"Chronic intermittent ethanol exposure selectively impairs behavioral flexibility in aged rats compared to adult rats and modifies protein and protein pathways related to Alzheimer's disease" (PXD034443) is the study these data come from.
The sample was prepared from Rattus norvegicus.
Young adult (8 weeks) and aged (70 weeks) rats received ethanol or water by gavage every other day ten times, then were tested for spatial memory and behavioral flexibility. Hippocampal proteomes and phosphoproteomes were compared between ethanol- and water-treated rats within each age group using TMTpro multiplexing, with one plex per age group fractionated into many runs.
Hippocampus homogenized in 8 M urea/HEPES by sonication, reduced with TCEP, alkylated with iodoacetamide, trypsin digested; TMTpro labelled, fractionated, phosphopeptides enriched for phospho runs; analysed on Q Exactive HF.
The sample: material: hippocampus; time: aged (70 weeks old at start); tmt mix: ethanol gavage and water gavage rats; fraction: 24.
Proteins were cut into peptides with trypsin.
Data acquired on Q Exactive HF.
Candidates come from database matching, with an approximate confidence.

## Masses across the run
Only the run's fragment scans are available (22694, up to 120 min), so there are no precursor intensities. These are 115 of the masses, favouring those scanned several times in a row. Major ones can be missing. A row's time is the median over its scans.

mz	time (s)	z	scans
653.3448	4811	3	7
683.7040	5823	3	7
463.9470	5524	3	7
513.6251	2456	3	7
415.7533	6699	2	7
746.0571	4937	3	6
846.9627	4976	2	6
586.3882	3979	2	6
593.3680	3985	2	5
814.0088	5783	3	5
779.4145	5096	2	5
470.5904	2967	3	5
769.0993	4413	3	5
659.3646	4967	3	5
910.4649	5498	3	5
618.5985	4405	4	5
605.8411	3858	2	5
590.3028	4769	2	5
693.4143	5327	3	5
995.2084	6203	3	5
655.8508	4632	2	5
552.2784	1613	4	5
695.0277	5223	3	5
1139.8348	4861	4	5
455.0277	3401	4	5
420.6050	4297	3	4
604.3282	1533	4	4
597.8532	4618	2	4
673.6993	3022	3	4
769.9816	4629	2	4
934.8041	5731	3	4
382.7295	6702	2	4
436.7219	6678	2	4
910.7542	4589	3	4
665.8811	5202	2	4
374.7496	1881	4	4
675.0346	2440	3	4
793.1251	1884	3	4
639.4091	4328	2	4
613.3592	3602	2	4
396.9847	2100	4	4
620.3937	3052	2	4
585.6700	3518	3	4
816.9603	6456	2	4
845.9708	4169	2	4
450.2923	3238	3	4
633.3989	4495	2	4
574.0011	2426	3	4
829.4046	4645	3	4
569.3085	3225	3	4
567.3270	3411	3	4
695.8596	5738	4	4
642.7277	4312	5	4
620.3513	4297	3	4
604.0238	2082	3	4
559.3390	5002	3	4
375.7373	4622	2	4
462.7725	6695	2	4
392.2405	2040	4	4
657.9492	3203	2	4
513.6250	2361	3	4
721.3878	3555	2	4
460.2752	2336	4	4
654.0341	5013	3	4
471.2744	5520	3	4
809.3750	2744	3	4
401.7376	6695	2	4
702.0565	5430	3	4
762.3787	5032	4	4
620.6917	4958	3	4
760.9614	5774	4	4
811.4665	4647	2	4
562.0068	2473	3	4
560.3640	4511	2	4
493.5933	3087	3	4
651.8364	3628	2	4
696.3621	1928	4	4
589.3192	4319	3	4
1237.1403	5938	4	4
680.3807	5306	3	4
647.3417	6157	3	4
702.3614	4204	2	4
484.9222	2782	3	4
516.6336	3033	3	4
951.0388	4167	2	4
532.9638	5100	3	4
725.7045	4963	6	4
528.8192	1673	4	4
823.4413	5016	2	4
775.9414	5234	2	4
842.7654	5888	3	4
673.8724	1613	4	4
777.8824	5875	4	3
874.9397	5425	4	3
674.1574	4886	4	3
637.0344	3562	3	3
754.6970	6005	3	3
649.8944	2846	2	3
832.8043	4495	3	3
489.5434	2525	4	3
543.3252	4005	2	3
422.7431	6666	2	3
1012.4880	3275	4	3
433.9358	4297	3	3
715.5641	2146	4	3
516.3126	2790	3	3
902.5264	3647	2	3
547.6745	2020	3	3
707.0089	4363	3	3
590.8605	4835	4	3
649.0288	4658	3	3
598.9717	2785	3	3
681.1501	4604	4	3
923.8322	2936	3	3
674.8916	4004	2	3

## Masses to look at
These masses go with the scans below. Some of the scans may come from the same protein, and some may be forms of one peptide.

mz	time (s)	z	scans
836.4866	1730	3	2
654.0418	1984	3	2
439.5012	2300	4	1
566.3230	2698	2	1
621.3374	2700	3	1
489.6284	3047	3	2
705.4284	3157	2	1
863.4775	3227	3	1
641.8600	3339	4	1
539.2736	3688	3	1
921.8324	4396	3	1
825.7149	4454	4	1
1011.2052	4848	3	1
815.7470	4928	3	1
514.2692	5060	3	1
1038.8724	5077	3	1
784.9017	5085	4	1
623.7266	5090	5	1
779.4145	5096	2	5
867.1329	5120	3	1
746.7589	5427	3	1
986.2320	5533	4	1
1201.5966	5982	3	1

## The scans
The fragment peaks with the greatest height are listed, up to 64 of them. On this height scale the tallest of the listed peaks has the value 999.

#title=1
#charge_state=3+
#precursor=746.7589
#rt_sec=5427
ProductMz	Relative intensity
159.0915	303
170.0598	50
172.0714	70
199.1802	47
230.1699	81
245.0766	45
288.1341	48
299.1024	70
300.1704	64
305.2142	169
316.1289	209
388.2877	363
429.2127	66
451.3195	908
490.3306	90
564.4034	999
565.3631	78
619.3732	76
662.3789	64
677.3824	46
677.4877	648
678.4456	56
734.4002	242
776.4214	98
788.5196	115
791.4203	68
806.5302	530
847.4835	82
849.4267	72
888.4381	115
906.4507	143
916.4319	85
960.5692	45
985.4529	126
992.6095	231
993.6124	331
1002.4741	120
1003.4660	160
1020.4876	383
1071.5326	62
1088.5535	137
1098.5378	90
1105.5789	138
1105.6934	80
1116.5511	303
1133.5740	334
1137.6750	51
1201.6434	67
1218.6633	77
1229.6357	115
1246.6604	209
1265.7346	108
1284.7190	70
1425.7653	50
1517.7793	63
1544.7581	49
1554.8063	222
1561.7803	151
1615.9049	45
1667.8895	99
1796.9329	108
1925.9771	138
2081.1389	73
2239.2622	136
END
Annotation: 451.32 y1, 564.40 y2, 677.49 y3, 806.53 y4, 992.61 y5, 1105.69 y6, 172.07 b2, 776.42 b5, 1020.49 b7, 1133.57 b8, 1246.66 b9, 1561.78 b11, 788.52 y4-H2O, 888.44 b6-NH3, 1002.47 b7-H2O, 1003.47 b7-NH3, 1116.55 b8-NH3, 1229.64 b9-NH3, 1544.76 b11-NH3, 1105.58 a8, 1218.66 a9, 245.08 internal ED, 288.13 internal WE-CO, 300.17 internal IW, 316.13 internal WE, 429.21 internal IWE, 490.33 internal GK(+304.21), 619.37 internal GK(+304.21)E, 662.38 internal GDGK(+304.21), 677.38 internal K(+304.21)ED, 734.40 internal DGK(+304.21)E, 159.09 imm(W), 305.21 whole tag
Leading candidate: NGDGK(+304.21)EDLIWEILK(+304.21)
Reliability: firm, 99%
Competing matches: none

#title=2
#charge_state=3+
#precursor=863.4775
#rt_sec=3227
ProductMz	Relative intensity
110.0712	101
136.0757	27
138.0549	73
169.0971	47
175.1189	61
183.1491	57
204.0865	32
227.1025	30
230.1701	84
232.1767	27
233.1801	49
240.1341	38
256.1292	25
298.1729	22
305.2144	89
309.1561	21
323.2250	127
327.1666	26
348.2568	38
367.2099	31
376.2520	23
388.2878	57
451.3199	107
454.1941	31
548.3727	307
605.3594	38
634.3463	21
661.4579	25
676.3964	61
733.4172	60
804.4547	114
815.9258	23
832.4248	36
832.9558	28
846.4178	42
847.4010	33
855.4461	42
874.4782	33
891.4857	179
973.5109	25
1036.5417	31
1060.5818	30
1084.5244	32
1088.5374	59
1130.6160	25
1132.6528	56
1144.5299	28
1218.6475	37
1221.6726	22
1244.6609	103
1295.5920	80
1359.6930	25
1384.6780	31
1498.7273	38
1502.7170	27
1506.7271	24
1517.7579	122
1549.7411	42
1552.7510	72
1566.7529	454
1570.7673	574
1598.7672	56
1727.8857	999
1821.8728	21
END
Annotation: 451.32 y1, 548.37 y2, 661.46 y3, 1132.65 y8, 376.25 b1, 605.36 b4, 676.40 b5, 733.42 b6, 804.45 b7, 891.49 b8, 1130.62 b11, 348.26 a1, 305.21 whole tag
Leading candidate: (+304.21)-AASAAGASPAASPAAPESGTIPK(+304.21)
Reliability: firm, 99%
Competing matches: none

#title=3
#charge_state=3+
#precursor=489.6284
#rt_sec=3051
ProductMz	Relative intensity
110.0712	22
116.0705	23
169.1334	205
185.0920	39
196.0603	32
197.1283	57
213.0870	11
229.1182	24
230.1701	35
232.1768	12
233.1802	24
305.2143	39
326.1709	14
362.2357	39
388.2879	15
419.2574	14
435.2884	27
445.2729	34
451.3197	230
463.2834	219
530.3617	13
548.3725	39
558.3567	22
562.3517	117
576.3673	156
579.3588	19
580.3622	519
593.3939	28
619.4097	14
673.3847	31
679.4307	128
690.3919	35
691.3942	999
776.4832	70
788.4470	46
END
Annotation: 451.32 y1, 580.36 y2, 679.43 y3, 776.48 y4, 362.24 b1, 463.28 b2, 576.37 b3, 691.39 b4, 788.45 b5, 562.35 y2-H2O, 445.27 b2-H2O, 558.36 b3-H2O, 673.38 b4-H2O, 435.29 a2, 548.37 a3, 169.13 internal PV-CO, 185.09 internal DP-CO, 197.13 internal PV, 213.09 internal DP, 229.12 internal LD, 326.17 internal LDP, 305.21 whole tag
Leading candidate: (+304.21)-GTLDPVEK(+304.21)
Reliability: firm, 99%
Competing matches: none

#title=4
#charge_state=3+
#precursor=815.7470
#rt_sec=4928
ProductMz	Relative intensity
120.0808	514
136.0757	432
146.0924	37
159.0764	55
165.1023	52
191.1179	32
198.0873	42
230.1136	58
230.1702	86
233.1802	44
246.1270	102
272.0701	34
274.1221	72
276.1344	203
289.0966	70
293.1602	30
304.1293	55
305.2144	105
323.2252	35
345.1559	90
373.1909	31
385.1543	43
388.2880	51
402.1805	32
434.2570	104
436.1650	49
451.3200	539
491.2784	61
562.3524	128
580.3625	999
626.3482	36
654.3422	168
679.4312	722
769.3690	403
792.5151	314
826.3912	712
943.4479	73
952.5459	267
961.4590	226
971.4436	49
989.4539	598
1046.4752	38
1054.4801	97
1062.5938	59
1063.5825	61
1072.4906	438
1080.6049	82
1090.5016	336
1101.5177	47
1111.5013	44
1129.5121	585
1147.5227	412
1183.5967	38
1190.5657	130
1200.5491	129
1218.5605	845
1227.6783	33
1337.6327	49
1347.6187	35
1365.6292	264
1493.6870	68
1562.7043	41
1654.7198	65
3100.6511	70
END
Annotation: 451.32 y1, 580.36 y2, 679.43 y3, 792.52 y4, 952.55 y5, 1080.60 y6, 1227.68 y7, 434.26 b1, 491.28 b2, 654.34 b3, 769.37 b4, 826.39 b5, 989.45 b6, 1090.50 b7, 1147.52 b8, 1218.56 b9, 1365.63 b10, 1493.69 b11, 562.35 y2-H2O, 1062.59 y6-H2O, 1063.58 y6-NH3, 971.44 b6-H2O, 1072.49 b7-H2O, 1129.51 b8-H2O, 1200.55 b9-H2O, 1347.62 b10-H2O, 626.35 a3, 961.46 a6, 1190.57 a9, 1337.63 a10, 159.08 internal TG, 230.11 internal TGA, 246.13 internal C(+57.02)L-CO, 274.12 internal C(+57.02)L, 276.13 internal FQ, 289.10 internal QC(+57.02), 373.19 internal C(+57.02)LV, 402.18 internal QC(+57.02)L, 436.17 internal FQC(+57.02), 120.08 imm(F), 136.08 imm(Y), 305.21 whole tag
Leading candidate: (+304.21)-EGYN(+0.98)GYTGAFQC(+57.02)LVEK(+304.21)
Reliability: firm, 99%
Competing matches: none

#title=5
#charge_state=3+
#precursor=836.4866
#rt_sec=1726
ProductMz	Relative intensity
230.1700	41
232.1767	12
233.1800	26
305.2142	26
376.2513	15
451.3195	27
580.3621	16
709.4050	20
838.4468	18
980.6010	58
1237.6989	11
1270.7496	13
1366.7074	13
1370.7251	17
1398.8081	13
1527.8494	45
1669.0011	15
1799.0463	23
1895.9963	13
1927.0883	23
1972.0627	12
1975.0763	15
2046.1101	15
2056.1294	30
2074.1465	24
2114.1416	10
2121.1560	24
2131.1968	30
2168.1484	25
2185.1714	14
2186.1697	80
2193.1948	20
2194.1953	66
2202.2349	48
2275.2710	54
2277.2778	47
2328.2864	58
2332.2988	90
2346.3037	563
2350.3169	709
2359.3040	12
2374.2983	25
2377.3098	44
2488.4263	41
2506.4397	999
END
Annotation: 451.32 y1, 580.36 y2, 709.41 y3, 838.45 y4, 1270.75 y5, 1398.81 y6, 1527.85 y7, 376.25 b1, 980.60 b4, 1237.70 b6, 1799.05 b8, 305.21 whole tag
Leading candidate: (+304.21)-AGK(+304.21)DEQK(+304.21)EEEK(+304.21)
Reliability: good, 90%
Competing matches: none

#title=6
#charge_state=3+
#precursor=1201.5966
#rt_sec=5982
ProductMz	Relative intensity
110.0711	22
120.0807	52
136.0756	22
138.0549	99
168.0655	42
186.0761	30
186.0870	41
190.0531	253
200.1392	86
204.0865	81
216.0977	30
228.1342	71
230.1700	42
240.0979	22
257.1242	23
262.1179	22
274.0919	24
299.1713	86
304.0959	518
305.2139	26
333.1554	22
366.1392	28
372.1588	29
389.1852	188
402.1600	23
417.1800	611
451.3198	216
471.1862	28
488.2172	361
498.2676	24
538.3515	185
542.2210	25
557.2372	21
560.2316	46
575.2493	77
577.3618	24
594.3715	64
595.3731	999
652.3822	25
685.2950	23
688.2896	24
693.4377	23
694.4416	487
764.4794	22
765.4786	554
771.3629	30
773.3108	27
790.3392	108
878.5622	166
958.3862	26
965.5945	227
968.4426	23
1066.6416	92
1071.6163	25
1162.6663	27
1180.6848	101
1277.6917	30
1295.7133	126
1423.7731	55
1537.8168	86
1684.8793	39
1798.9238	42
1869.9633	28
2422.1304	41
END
Annotation: 451.32 y1, 538.35 y2, 595.37 y3, 694.44 y4, 765.48 y5, 878.56 y6, 965.59 y7, 1066.64 y8, 1180.68 y9, 1295.71 y10, 1423.77 y11, 1537.82 y12, 1684.88 y13, 1798.92 y14, 1869.96 y15, 190.05 b1, 304.10 b2, 417.18 b3, 488.22 b4, 575.25 b5, 790.34 b7, 577.36 y3-H2O, 1162.67 y9-H2O, 1277.69 y10-H2O, 240.10 b2-CH4SO, 471.19 b4-NH3, 557.24 b5-H2O, 685.30 b6-H2O, 773.31 b7-NH3, 958.39 b9-H2O, 389.19 a3, 186.09 internal GQ, 200.14 internal NL-CO, 216.10 internal SQ, 228.13 internal NL, 257.12 internal AGQ, 262.12 internal NF, 299.17 internal NLA, 333.16 internal FAN, 402.16 internal QSGE, 120.08 imm(F), 305.21 whole tag
Leading candidate: (+42.01)-M(+15.99)NLASQSGEAGAGQLLFANFNQDNTSLAVGSK(+304.21)
Reliability: firm, 99%
Competing matches: none

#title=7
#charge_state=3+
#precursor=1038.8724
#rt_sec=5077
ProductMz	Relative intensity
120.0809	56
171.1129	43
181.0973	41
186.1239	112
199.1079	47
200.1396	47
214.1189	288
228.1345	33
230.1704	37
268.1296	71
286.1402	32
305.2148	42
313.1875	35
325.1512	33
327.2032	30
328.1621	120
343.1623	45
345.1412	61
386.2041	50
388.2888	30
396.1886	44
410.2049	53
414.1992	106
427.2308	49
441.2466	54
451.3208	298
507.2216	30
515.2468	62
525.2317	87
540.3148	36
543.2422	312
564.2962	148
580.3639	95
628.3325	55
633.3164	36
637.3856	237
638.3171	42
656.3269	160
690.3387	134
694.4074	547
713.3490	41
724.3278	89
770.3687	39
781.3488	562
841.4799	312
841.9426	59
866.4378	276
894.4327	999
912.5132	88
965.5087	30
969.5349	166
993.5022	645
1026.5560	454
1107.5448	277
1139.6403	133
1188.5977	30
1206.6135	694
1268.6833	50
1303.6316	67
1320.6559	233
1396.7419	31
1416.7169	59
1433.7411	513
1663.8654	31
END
Annotation: 451.32 y1, 580.36 y2, 637.39 y3, 694.41 y4, 841.48 y5, 912.51 y6, 969.53 y7, 1026.56 y8, 1139.64 y9, 1268.68 y10, 1396.74 y12, 564.30 b3, 724.33 b4, 781.35 b5, 894.43 b6, 993.50 b7, 1107.54 b8, 1206.61 b9, 1320.66 b10, 1433.74 b11, 1663.87 y15-H2O, 1188.60 b9-H2O, 1303.63 b10-NH3, 1416.72 b11-NH3, 866.44 a6, 965.51 a7, 171.11 internal GI, 181.10 internal PT-H2O, 186.12 internal VN-CO, 199.11 internal PT, 200.14 internal NI-CO, 214.12 internal VN, 228.13 internal NI, 268.13 internal PTS-H2O, 286.14 internal PTS, 313.19 internal VNV, 327.20 internal IVN, 328.16 internal NVN, 343.16 internal PTSG, 345.14 internal SGAE, 414.20 internal PTSGA, 427.23 internal VNVN, 441.25 internal NVNI, 543.24 internal PTSGAE, 120.08 imm(F), 305.21 whole tag
Leading candidate: (+304.21)-GSDC(+57.02)GIVNVNIPTSGAEIGGAFGGEK(+304.21)
Reliability: firm, 99%
Competing matches: none

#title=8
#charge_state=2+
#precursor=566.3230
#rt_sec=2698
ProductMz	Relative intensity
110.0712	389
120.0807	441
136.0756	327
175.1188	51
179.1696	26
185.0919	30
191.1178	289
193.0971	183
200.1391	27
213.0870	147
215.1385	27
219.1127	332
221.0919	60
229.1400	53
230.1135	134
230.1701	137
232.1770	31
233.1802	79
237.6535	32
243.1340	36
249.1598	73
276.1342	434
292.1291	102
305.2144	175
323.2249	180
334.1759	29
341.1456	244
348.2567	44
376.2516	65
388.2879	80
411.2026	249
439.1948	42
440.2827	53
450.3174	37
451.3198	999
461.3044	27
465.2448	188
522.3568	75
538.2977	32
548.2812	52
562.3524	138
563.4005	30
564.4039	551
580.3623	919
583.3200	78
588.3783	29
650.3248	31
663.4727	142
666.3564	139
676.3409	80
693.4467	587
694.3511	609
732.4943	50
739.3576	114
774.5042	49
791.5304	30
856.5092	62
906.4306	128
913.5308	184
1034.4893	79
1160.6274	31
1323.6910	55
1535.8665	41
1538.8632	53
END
Annotation: 451.32 y1, 580.36 y2, 693.45 y3, 856.51 y4, 913.53 y5, 219.11 b2, 276.13 b3, 439.19 b4, 562.35 y2-H2O, 191.12 a2, 411.20 a4, 193.10 internal GY-CO, 215.14 internal IE-CO, 221.09 internal GY, 243.13 internal IE, 292.13 internal AGY, 334.18 internal GYI, 120.08 imm(F), 136.08 imm(Y), 305.21 whole tag
Leading candidate: FAGYIEK(+304.21)
Reliability: firm, 98%
Competing matches: none

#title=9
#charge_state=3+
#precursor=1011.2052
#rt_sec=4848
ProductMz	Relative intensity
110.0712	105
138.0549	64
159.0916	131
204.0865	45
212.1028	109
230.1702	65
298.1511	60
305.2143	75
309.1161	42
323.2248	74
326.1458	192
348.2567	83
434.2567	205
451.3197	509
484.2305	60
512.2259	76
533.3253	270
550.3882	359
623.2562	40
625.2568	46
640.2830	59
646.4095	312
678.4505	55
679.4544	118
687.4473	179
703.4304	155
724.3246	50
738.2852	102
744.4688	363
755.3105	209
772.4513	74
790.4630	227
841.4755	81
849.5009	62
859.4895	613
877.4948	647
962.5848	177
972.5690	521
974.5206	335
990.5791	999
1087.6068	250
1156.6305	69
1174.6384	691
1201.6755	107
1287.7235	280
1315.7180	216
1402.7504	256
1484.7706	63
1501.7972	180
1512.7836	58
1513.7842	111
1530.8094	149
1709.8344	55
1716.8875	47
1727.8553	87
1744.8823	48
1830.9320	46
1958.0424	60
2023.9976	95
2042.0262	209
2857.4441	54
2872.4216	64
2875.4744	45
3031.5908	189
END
Annotation: 451.32 y1, 550.39 y2, 687.45 y3, 744.47 y4, 859.49 y5, 974.52 y6, 1087.61 y7, 1174.64 y8, 1287.72 y9, 1402.75 y10, 1530.81 y11, 1716.89 y12, 1830.93 y13, 2042.03 y15, 434.26 b1, 533.33 b2, 646.41 b3, 703.43 b4, 790.46 b5, 877.49 b6, 990.58 b7, 1201.68 b9, 1315.72 b10, 1501.80 b11, 1744.88 b13, 1156.63 y8-H2O, 1513.78 y11-NH3, 772.45 b5-H2O, 972.57 b7-H2O, 1484.77 b11-NH3, 1727.86 b13-NH3, 849.50 a6, 962.58 a7, 3031.59 p, 212.10 internal PN, 326.15 internal PNN, 512.23 internal PNNW, 640.28 internal PNNWQ, 755.31 internal PNNWQD, 110.07 imm(H), 159.09 imm(W), 305.21 whole tag
Leading candidate: (+304.21)-EVLGSSLPNNWQDISLDDGHVK(+304.21)
Reliability: firm, 99%
Competing matches: none

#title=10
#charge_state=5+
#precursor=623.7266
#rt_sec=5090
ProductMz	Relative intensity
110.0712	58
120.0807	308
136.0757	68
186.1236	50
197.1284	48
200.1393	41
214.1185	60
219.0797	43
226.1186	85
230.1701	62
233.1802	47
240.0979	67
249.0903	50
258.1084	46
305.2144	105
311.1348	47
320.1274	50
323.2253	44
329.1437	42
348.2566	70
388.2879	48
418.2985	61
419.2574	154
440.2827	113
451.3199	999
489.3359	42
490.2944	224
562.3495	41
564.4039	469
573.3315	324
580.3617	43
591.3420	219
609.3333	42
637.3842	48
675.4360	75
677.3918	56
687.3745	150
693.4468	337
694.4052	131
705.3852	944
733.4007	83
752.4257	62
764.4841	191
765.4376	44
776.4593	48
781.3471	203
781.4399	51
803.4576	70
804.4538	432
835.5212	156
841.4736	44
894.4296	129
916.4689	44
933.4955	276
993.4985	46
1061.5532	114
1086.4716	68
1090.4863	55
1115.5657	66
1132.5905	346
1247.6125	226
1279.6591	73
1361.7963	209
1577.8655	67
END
Same neutral mass as scan 7, at another charge and at about the same time. Recurring here: scan 7's b5, b6, b7, y1, y2, y3, y4 and y5.
Annotation: 451.32 y1, 580.36 y2, 637.38 y3, 694.41 y4, 841.47 y5, 1061.55 y19 2+, 781.35 b5, 894.43 b6, 993.50 b7, 562.35 y2-H2O, 240.10 internal GAE-H2O, 258.11 internal GAE, 120.08 imm(F), 305.21 whole tag
Leading candidate: (+304.21)-GSDC(+57.02)GIVNVNIPTSGAEIGGAFGGEK(+304.21)
Reliability: good, 90%
Competing matches: none

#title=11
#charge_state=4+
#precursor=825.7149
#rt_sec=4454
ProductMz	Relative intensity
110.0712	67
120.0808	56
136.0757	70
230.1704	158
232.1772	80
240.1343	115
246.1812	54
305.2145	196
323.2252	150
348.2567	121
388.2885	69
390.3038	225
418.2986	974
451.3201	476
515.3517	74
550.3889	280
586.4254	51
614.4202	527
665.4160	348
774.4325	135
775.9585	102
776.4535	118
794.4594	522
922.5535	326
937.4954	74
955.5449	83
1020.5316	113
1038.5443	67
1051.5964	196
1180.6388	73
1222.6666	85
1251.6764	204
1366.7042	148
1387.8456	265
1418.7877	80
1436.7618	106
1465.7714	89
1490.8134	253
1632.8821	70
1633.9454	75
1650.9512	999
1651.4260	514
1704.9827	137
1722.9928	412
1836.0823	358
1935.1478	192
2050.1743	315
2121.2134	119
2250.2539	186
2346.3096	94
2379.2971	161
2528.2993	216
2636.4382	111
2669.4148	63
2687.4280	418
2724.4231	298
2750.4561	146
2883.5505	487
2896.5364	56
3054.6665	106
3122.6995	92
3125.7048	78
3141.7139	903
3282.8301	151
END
Annotation: none
Leading candidate: no reliable match

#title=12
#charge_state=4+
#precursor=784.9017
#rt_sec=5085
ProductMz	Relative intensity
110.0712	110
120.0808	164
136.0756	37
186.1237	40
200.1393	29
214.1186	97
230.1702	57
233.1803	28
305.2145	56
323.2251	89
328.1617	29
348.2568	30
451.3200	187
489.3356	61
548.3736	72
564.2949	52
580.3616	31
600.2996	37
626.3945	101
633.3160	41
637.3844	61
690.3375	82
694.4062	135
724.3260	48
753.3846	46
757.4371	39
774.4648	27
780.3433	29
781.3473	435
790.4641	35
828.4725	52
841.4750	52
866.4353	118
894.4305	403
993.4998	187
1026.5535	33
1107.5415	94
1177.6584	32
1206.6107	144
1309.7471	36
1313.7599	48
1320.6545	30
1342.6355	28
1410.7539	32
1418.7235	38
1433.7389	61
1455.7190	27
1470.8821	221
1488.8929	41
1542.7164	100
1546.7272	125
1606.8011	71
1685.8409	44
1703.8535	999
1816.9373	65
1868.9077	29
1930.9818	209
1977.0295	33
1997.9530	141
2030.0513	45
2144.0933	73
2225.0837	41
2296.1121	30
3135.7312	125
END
Compared with scan 10, this peptide measures about 21.98 Da heavier. The peaks in common include that scan's b5, b6, b7, y1, y2, y3, y4 and y5.
Annotation: 451.32 y1, 580.36 y2, 637.38 y3, 694.41 y4, 841.48 y5, 1026.55 y8, 1418.72 y12, 753.38 y13 2+, 1606.80 y14, 1703.85 y15, 1816.94 y16, 1930.98 y17, 2030.05 y18, 2144.09 y19, 564.29 b3, 724.33 b4, 781.35 b5, 894.43 b6, 993.50 b7, 1107.54 b8, 1206.61 b9, 1320.65 b10, 1433.74 b11, 1997.95 b17, 2225.08 b20, 2296.11 b21, 1685.84 y15-H2O, 866.44 a6, 186.12 internal VN-CO, 214.12 internal VN, 328.16 internal NVN, 120.08 imm(F), 305.21 whole tag
Leading candidate: (+304.21)-GSDC(+57.02)GIVNVNIPTSGAEIGGAFGGEK(+304.21) plus a sodium ion in place of a proton (+21.982 Da), site not determined
Reliability: good, 90%
Competing matches: none

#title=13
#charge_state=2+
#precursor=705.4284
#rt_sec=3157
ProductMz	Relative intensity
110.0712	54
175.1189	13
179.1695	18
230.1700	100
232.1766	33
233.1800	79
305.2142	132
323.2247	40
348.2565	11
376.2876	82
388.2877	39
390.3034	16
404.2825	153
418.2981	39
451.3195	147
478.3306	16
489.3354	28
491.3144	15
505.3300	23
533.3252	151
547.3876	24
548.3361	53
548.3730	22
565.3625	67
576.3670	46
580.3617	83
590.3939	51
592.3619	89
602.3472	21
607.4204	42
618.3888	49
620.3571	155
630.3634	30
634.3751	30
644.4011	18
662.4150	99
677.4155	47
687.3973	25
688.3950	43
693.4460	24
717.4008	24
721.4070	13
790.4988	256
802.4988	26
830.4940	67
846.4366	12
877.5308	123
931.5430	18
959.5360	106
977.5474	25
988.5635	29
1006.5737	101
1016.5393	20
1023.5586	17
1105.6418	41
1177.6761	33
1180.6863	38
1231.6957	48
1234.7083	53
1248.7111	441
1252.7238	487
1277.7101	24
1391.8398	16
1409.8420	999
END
Annotation: 451.32 y1, 580.36 y2, 693.45 y3, 790.50 y4, 877.53 y5, 1006.57 y6, 404.28 b1, 533.33 b2, 620.36 b3, 830.49 b5, 959.54 b6, 988.56 y6-H2O, 602.35 b3-H2O, 376.29 a1, 505.33 a2, 592.36 a3, 802.50 a5, 931.54 a6, 1409.84 p, 305.21 whole tag
Leading candidate: (+304.21)-VESPLEK(+304.21)
Reliability: firm, 99%
Competing matches: none

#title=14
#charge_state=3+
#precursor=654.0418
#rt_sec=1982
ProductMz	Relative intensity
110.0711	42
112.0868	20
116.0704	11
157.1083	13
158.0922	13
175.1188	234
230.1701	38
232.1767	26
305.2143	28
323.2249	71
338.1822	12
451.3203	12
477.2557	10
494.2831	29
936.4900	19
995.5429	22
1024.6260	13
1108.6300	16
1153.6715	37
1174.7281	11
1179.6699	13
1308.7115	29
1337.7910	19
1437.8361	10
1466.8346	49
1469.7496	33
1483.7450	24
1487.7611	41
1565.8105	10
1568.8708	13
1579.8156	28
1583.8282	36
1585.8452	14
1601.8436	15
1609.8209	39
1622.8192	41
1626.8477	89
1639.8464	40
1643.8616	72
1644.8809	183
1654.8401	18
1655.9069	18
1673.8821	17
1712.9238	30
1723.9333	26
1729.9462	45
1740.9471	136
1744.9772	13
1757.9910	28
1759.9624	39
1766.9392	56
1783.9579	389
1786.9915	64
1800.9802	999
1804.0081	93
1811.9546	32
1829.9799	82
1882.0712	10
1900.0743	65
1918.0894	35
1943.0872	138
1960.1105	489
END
Annotation: 175.12 y1, 494.28 y3, 936.49 y7, 1568.87 y10, 1024.63 b4, 1153.67 b5, 1337.79 b7, 1466.83 b8, 157.11 y1-H2O, 158.09 y1-NH3, 477.26 y3-NH3, 1960.11 p, 112.09 imm(R-NH3), 305.21 whole tag
Leading candidate: (+304.21)-SAK(+304.21)EEIAEYRR
Reliability: good, 90%
Competing matches: none

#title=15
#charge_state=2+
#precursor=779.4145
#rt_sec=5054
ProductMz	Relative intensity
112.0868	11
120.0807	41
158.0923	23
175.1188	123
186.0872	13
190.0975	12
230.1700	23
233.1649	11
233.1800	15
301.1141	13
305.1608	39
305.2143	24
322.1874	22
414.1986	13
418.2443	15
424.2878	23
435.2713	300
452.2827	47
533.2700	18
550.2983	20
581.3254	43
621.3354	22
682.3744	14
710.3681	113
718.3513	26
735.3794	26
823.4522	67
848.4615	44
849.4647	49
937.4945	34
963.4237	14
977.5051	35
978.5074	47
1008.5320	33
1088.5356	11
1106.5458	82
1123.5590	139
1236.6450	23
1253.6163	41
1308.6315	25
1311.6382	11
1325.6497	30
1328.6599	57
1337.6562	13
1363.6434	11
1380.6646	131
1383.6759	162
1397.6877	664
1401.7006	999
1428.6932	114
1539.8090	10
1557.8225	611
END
Annotation: 175.12 y1, 322.19 y2, 435.27 y3, 550.30 y4, 621.34 y5, 735.38 y6, 848.46 y7, 977.51 y8, 1106.55 y9, 452.28 b1, 581.33 b2, 710.37 b3, 823.45 b4, 937.49 b5, 1008.53 b6, 1123.56 b7, 1236.65 b8, 158.09 y1-NH3, 305.16 y2-NH3, 418.24 y3-NH3, 533.27 y4-NH3, 718.35 y6-NH3, 1088.54 y9-H2O, 424.29 a1, 682.37 a3, 1557.82 p, 301.11 internal NAD, 414.20 internal LNAD, 112.09 imm(R-NH3), 120.08 imm(F), 305.21 whole tag
Leading candidate: (+304.21)-FEELNADLFR
Reliability: firm, 99%
Competing matches: none

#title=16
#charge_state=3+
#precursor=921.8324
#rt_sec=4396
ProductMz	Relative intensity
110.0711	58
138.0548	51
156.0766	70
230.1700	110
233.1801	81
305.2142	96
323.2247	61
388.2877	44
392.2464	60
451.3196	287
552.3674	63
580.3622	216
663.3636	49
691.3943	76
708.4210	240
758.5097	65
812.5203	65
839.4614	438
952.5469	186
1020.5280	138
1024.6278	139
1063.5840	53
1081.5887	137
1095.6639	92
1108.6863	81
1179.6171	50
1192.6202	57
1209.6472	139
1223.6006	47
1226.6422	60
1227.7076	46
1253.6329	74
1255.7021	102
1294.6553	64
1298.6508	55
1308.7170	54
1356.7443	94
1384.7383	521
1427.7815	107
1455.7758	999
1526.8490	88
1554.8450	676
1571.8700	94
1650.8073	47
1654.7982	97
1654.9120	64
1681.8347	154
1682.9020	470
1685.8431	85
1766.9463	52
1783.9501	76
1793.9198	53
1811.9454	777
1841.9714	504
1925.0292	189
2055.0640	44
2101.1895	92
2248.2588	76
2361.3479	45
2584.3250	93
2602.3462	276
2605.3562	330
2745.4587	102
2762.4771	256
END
Annotation: 451.32 y1, 580.36 y2, 708.42 y3, 839.46 y4, 952.55 y5, 1081.59 y6, 1209.65 y7, 1308.72 y8, 392.25 b1, 1024.63 b4, 1095.66 b5, 1255.70 b6, 1384.74 b7, 1455.78 b8, 1554.85 b9, 1682.90 b10, 1811.95 b11, 1925.03 b12, 691.39 y3-NH3, 1063.58 y6-H2O, 1192.62 y7-NH3, 1650.81 y11-H2O, 1793.92 b11-H2O, 1227.71 a6, 1356.74 a7, 1427.78 a8, 1526.85 a9, 1654.91 a10, 1783.95 a11, 305.21 whole tag
Leading candidate: (+304.21)-SK(+304.21)AEAC(+57.02)EAVQEIMQEK(+304.21)
Reliability: firm, 99%
Competing matches: none

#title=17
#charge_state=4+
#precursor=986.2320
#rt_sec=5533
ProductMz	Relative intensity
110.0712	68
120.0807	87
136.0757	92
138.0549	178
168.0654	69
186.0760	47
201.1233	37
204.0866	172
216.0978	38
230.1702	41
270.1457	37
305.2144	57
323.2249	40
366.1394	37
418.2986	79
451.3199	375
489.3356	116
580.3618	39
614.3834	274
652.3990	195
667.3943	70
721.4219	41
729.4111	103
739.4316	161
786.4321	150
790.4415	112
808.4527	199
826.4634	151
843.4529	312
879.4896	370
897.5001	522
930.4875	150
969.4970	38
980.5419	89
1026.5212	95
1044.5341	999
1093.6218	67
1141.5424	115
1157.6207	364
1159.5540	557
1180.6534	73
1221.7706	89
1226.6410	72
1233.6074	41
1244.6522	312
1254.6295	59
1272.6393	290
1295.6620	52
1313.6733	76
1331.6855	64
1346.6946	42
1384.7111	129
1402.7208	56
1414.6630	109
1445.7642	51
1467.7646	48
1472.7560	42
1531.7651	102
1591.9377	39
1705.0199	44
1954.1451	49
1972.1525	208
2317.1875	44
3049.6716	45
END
Annotation: 451.32 y1, 614.38 y2, 729.41 y3, 786.43 y4, 843.45 y5, 930.49 y6, 1159.55 y9, 1272.64 y10, 1472.76 y12, 418.30 b1, 489.34 b2, 652.40 b3, 739.43 b4, 826.46 b5, 897.50 b6, 1044.53 b7, 1157.62 b8, 1244.65 b9, 1331.69 b10, 1402.72 b11, 1531.77 b12, 969.50 y7-H2O, 1141.54 y9-H2O, 1254.63 y10-H2O, 721.42 b4-H2O, 808.45 b5-H2O, 879.49 b6-H2O, 980.54 b7-CH4SO, 1026.52 b7-H2O, 1093.62 b8-CH4SO, 1180.65 b9-CH4SO, 1226.64 b9-H2O, 1313.67 b10-H2O, 1384.71 b11-H2O, 1467.76 b12-CH4SO, 201.12 internal LS, 216.10 internal SQ, 120.08 imm(F), 136.08 imm(Y), 305.21 whole tag
Leading candidate: (+304.21)-LAYSSAM(+15.99)LSSAESSLDFSQSSSLLN(+0.98)GGSGGDYK(+304.21)
Reliability: firm, 99%
Competing matches: none

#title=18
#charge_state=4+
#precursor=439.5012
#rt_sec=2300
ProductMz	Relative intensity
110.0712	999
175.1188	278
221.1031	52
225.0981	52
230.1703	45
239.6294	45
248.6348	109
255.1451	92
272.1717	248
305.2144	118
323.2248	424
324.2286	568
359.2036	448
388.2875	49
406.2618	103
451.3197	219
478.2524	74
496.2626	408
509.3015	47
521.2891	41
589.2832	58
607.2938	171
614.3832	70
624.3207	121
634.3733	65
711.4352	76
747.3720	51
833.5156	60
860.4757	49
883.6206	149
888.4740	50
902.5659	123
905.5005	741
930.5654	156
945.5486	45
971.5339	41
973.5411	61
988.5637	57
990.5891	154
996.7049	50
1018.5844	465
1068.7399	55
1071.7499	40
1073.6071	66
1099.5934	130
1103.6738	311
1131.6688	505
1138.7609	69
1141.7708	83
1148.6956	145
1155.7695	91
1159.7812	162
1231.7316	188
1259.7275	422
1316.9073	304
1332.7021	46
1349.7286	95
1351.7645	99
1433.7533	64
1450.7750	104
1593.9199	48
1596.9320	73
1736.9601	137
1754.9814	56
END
Annotation: 175.12 y1, 272.17 y2, 359.20 y3, 496.26 y4, 248.63 y4 2+, 624.32 y5, 1349.73 y11, 406.26 b1, 634.37 b3, 905.50 b5, 1018.58 b6, 1131.67 b7, 1259.73 b8, 255.15 y2-NH3, 478.25 y4-H2O, 239.63 y4-H2O 2+, 607.29 y5-NH3, 1332.70 y11-NH3, 888.47 b5-NH3, 990.59 a6, 1103.67 a7, 1231.73 a8, 1754.98 p, 225.10 internal HS, 110.07 imm(H), 305.21 whole tag
Leading candidate: (+304.21)-TLDRDLLQHSPR
Reliability: firm, 99%
Competing matches: none

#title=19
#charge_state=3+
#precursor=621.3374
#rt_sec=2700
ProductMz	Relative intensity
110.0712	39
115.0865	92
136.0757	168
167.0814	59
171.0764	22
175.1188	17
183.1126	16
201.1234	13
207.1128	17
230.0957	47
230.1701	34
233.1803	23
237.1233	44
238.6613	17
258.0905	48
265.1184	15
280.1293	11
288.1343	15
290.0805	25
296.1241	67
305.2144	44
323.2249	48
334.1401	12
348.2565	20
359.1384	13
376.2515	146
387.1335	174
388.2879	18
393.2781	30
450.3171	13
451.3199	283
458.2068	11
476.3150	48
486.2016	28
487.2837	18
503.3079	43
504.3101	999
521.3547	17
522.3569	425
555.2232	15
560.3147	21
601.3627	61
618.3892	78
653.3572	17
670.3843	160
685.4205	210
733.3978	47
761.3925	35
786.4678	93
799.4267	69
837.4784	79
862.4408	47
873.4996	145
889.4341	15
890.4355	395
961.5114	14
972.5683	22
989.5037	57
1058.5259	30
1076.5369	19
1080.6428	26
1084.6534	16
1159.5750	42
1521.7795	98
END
Annotation: 451.32 y1, 522.36 y2, 685.42 y3, 786.47 y4, 873.50 y5, 972.57 y6, 376.25 b1, 504.31 b2, 601.36 b3, 761.39 b4, 890.44 b5, 989.50 b6, 1076.54 b7, 487.28 b2-NH3, 1058.53 b7-H2O, 1159.58 b8-H2O, 348.26 a1, 476.32 a2, 733.40 a4, 862.44 a5, 961.51 a6, 230.10 internal PC(+57.02)-CO, 237.12 internal TY-CO, 258.09 internal PC(+57.02), 265.12 internal TY, 290.08 internal C(+57.02)E, 387.13 internal PC(+57.02)E, 486.20 internal PC(+57.02)EV, 136.08 imm(Y), 305.21 whole tag
Leading candidate: (+304.21)-AQPC(+57.02)EVSTYAK(+304.21)
Reliability: firm, 99%
Competing matches: none

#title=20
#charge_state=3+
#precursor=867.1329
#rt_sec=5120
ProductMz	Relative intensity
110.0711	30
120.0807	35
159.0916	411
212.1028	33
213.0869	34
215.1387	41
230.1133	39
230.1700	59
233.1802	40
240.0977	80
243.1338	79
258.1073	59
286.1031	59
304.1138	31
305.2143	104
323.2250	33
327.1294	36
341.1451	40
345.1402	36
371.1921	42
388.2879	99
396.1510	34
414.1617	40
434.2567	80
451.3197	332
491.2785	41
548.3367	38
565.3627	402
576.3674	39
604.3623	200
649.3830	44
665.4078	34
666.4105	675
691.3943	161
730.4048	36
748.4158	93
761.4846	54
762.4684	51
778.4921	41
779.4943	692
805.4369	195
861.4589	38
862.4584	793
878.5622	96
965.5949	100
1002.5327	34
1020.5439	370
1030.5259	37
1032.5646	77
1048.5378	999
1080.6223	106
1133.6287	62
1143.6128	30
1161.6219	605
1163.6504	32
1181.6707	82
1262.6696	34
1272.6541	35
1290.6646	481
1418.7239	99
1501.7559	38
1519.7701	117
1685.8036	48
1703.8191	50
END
Annotation: 451.32 y1, 565.36 y2, 666.41 y3, 779.49 y4, 878.56 y5, 965.59 y6, 1080.62 y7, 1181.67 y8, 434.26 b1, 491.28 b2, 604.36 b3, 691.39 b4, 748.42 b5, 805.44 b6, 862.46 b7, 1048.54 b8, 1161.62 b9, 1290.66 b10, 1418.72 b11, 1519.77 b12, 548.34 y2-NH3, 649.38 y3-NH3, 761.48 y4-H2O, 762.47 y4-NH3, 1163.65 y8-H2O, 730.40 b5-H2O, 1030.53 b8-H2O, 1143.61 b9-H2O, 1272.65 b10-H2O, 1501.76 b12-H2O, 1703.82 b14-H2O, 576.37 a3, 1020.54 a8, 1133.63 a9, 1262.67 a10, 861.46 p-NH3 3+, 212.10 internal QT-H2O, 215.14 internal LT, 230.11 internal QT, 240.10 internal EQ-H2O, 243.13 internal LE, 258.11 internal EQ, 286.10 internal TDS-H2O, 304.11 internal TDS, 327.13 internal QTD-H2O, 345.14 internal QTD, 371.19 internal LEQ, 159.09 imm(W), 305.21 whole tag
Leading candidate: (+304.21)-EGLSGGGWLEQTDSVLTNK(+304.21)
Reliability: firm, 99%
Competing matches: none

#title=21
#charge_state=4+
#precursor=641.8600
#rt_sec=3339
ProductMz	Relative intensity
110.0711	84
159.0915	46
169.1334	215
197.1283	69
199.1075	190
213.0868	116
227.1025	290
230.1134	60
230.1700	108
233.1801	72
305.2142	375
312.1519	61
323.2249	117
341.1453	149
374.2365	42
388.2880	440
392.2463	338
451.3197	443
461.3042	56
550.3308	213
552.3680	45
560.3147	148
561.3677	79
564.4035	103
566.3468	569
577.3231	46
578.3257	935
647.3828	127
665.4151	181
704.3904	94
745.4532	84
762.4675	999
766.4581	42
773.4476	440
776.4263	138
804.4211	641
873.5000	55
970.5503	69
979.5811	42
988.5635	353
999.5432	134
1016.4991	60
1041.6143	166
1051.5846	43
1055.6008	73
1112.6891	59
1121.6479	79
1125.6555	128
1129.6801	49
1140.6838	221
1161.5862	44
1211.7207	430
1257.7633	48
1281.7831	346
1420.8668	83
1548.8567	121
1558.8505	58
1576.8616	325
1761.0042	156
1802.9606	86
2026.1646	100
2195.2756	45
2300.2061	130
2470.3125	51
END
Annotation: 451.32 y1, 566.35 y2, 665.42 y3, 762.47 y4, 988.56 y6, 1420.87 y7, 1761.00 y10, 392.25 b1, 578.33 b2, 804.42 b4, 1016.50 b6, 1576.86 b8, 1802.96 b10, 873.50 y5-H2O, 970.55 y6-H2O, 766.46 y8-NH3 2+, 560.31 b2-H2O, 1558.85 b8-H2O, 550.33 a2, 647.38 a3, 776.43 a4, 1548.86 a8, 169.13 internal PV-CO, 197.13 internal PV, 199.11 internal PE-CO, 213.09 internal PD, 227.10 internal PE, 341.15 internal PDQ, 561.37 internal QK(+304.21), 773.45 internal PDQK(+304.21), 999.54 internal PEPDQK(+304.21), 159.09 imm(W), 305.21 whole tag
Leading candidate: (+304.21)-SWPEPDQK(+304.21)PEPVDK(+304.21)
Reliability: firm, 99%
Competing matches: none

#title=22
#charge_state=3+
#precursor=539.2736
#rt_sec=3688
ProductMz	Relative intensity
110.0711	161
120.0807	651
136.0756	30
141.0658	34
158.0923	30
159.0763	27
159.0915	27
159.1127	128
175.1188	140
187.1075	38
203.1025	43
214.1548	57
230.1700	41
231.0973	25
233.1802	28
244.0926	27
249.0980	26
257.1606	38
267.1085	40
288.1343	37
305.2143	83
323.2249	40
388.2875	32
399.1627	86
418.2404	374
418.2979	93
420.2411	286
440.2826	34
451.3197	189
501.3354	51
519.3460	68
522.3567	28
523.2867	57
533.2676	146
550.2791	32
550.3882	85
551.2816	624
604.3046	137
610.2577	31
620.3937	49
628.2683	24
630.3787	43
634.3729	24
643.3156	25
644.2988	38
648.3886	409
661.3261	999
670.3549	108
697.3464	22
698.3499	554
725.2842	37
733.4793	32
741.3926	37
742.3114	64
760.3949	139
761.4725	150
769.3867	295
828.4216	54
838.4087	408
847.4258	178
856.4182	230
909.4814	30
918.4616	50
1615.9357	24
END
Annotation: 175.12 y1, 418.24 y4, 533.27 y5, 604.30 y6, 661.33 y7, 760.39 y8, 847.43 y9, 918.46 y10, 420.24 b1, 551.28 b2, 698.35 b3, 769.39 b4, 856.42 b5, 158.09 y1-NH3, 257.16 y2-NH3, 643.32 y7-H2O, 644.30 y7-NH3, 838.41 b5-H2O, 523.29 a2, 670.35 a3, 741.39 a4, 828.42 a5, 141.07 internal AS-H2O, 159.08 internal AS, 159.11 internal SV-CO, 187.11 internal SV, 244.09 internal GAD, 120.08 imm(F), 305.21 whole tag
Leading candidate: (+304.21)-DMFASVGADGSVR
Reliability: firm, 99%
Competing matches: none

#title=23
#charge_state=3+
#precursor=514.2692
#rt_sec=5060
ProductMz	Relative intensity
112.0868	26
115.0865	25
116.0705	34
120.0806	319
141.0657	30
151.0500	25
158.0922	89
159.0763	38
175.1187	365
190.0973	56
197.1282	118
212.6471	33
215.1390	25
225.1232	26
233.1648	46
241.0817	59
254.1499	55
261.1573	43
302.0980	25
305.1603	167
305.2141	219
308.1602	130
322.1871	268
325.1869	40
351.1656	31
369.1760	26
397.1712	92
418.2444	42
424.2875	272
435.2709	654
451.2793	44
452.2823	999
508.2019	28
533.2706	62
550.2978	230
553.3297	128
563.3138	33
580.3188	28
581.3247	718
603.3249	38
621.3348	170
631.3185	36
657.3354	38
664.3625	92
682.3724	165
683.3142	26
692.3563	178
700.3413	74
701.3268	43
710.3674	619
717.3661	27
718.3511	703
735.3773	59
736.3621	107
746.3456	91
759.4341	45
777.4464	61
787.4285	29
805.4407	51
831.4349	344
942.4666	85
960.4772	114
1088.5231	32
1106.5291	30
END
Relative to scan 15, this peptide measures about 17.03 Da lighter. The peaks in common include scan 15's b1, b2, b3, y1, y2, y3, y4 and y5. Shifted by that mass: that scan's b7 to 1106.53, y6 to 718.35, y7 to 831.43, y8 to 960.48.
Annotation: 175.12 y1, 322.19 y2, 435.27 y3, 550.30 y4, 621.33 y5, 718.35 y6, 831.43 y7, 960.48 y8, 452.28 b1, 581.32 b2, 710.37 b3, 1106.53 b7, 158.09 y1-NH3, 305.16 y2-NH3, 418.24 y3-NH3, 533.27 y4-NH3, 603.32 y5-H2O, 700.34 y6-H2O, 701.33 y6-NH3, 351.17 y6-NH3 2+, 942.47 y8-H2O, 563.31 b2-H2O, 692.36 b3-H2O, 805.44 b4-H2O, 1088.52 b7-H2O, 424.29 a1, 553.33 a2, 682.37 a3, 233.16 internal LF-CO, 261.16 internal LF, 397.17 internal LN(-17.03)AD, 112.09 imm(R-NH3), 120.08 imm(F), 305.21 whole tag
Leading candidate: (+304.21)-FEELN(-17.03)ADLFR
Reliability: fair, 75%
Competing matches: none

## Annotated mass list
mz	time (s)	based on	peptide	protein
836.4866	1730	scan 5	(+304.21)-AGK(+304.21)DEQK(+304.21)EEEK(+304.21)	Nefm
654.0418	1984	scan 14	(+304.21)-SAK(+304.21)EEIAEYRR	Nefm
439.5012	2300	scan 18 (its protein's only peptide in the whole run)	(+304.21)-TLDRDLLQHSPR	Lrtm2 (rests on one peptide)
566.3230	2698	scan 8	FAGYIEK(+304.21)	Nefm
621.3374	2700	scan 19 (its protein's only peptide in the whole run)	(+304.21)-AQPC(+57.02)EVSTYAK(+304.21)	Dgka (rests on one peptide)
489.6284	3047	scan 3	(+304.21)-GTLDPVEK(+304.21)	Hspa8
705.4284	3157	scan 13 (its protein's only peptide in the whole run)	(+304.21)-VESPLEK(+304.21)	Plppr5 (rests on one peptide)
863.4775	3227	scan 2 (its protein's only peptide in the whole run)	(+304.21)-AASAAGASPAASPAAPESGTIPK(+304.21)	Agps (rests on one peptide)
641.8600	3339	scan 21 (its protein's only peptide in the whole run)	(+304.21)-SWPEPDQK(+304.21)PEPVDK(+304.21)	Ubl7 (rests on one peptide)
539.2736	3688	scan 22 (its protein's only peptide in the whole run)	(+304.21)-DMFASVGADGSVR	Dcaf7 (rests on one peptide)
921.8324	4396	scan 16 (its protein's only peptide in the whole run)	(+304.21)-SK(+304.21)AEAC(+57.02)EAVQEIMQEK(+304.21)	Gart (rests on one peptide)
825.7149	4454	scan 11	unlabelled	-
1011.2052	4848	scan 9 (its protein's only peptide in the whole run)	(+304.21)-EVLGSSLPNNWQDISLDDGHVK(+304.21)	Large ribosomal subunit protein mL50 (A0A8I6AF38) (rests on one peptide)
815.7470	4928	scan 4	(+304.21)-EGYN(+0.98)GYTGAFQC(+57.02)LVEK(+304.21)	Tf
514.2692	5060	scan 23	(+304.21)-FEELN(-17.03)ADLFR (uncertain)	Hspa8 (or a close relative), if the peptide is right
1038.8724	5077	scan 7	(+304.21)-GSDC(+57.02)GIVNVNIPTSGAEIGGAFGGEK(+304.21)	Aldh7a1
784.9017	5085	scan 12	(+304.21)-GSDC(+57.02)GIVNVNIPTSGAEIGGAFGGEK(+304.21) + a sodium ion in place of a proton (+21.982 Da) (site open)	Aldh7a1
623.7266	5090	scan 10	(+304.21)-GSDC(+57.02)GIVNVNIPTSGAEIGGAFGGEK(+304.21)	Aldh7a1
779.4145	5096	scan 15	(+304.21)-FEELNADLFR	Hspa8 (or a close relative)
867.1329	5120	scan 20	(+304.21)-EGLSGGGWLEQTDSVLTNK(+304.21)	Wdfy3
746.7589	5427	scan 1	NGDGK(+304.21)EDLIWEILK(+304.21)	Tf
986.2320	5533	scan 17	(+304.21)-LAYSSAM(+15.99)LSSAESSLDFSQSSSLLN(+0.98)GGSGGDYK(+304.21)	Nefm
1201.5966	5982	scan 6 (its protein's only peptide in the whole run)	(+42.01)-M(+15.99)NLASQSGEAGAGQLLFANFNQDNTSLAVGSK(+304.21)	Wipi2 (rests on one peptide)

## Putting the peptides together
- Scans 1 and 4: 2 peptides of Serotransferrin (Tf, P12346). These scans cover residues 274-287 and 531-546 of its 698 residues.
- Scans 3 and 15: 2 peptides of Heat shock cognate 71 kDa protein (Hspa8, P63018). These scans cover residues 302-319 of its 646 residues. 1 of the peptides could also come from a close relative. Scan 23 may belong here too.
- Scans 5, 8, 14 and 17: 4 peptides of Neurofilament medium polypeptide (Nefm, P12839). These scans cover residues 62-94, 111-117, 311-321 and 622-632 of its 846 residues.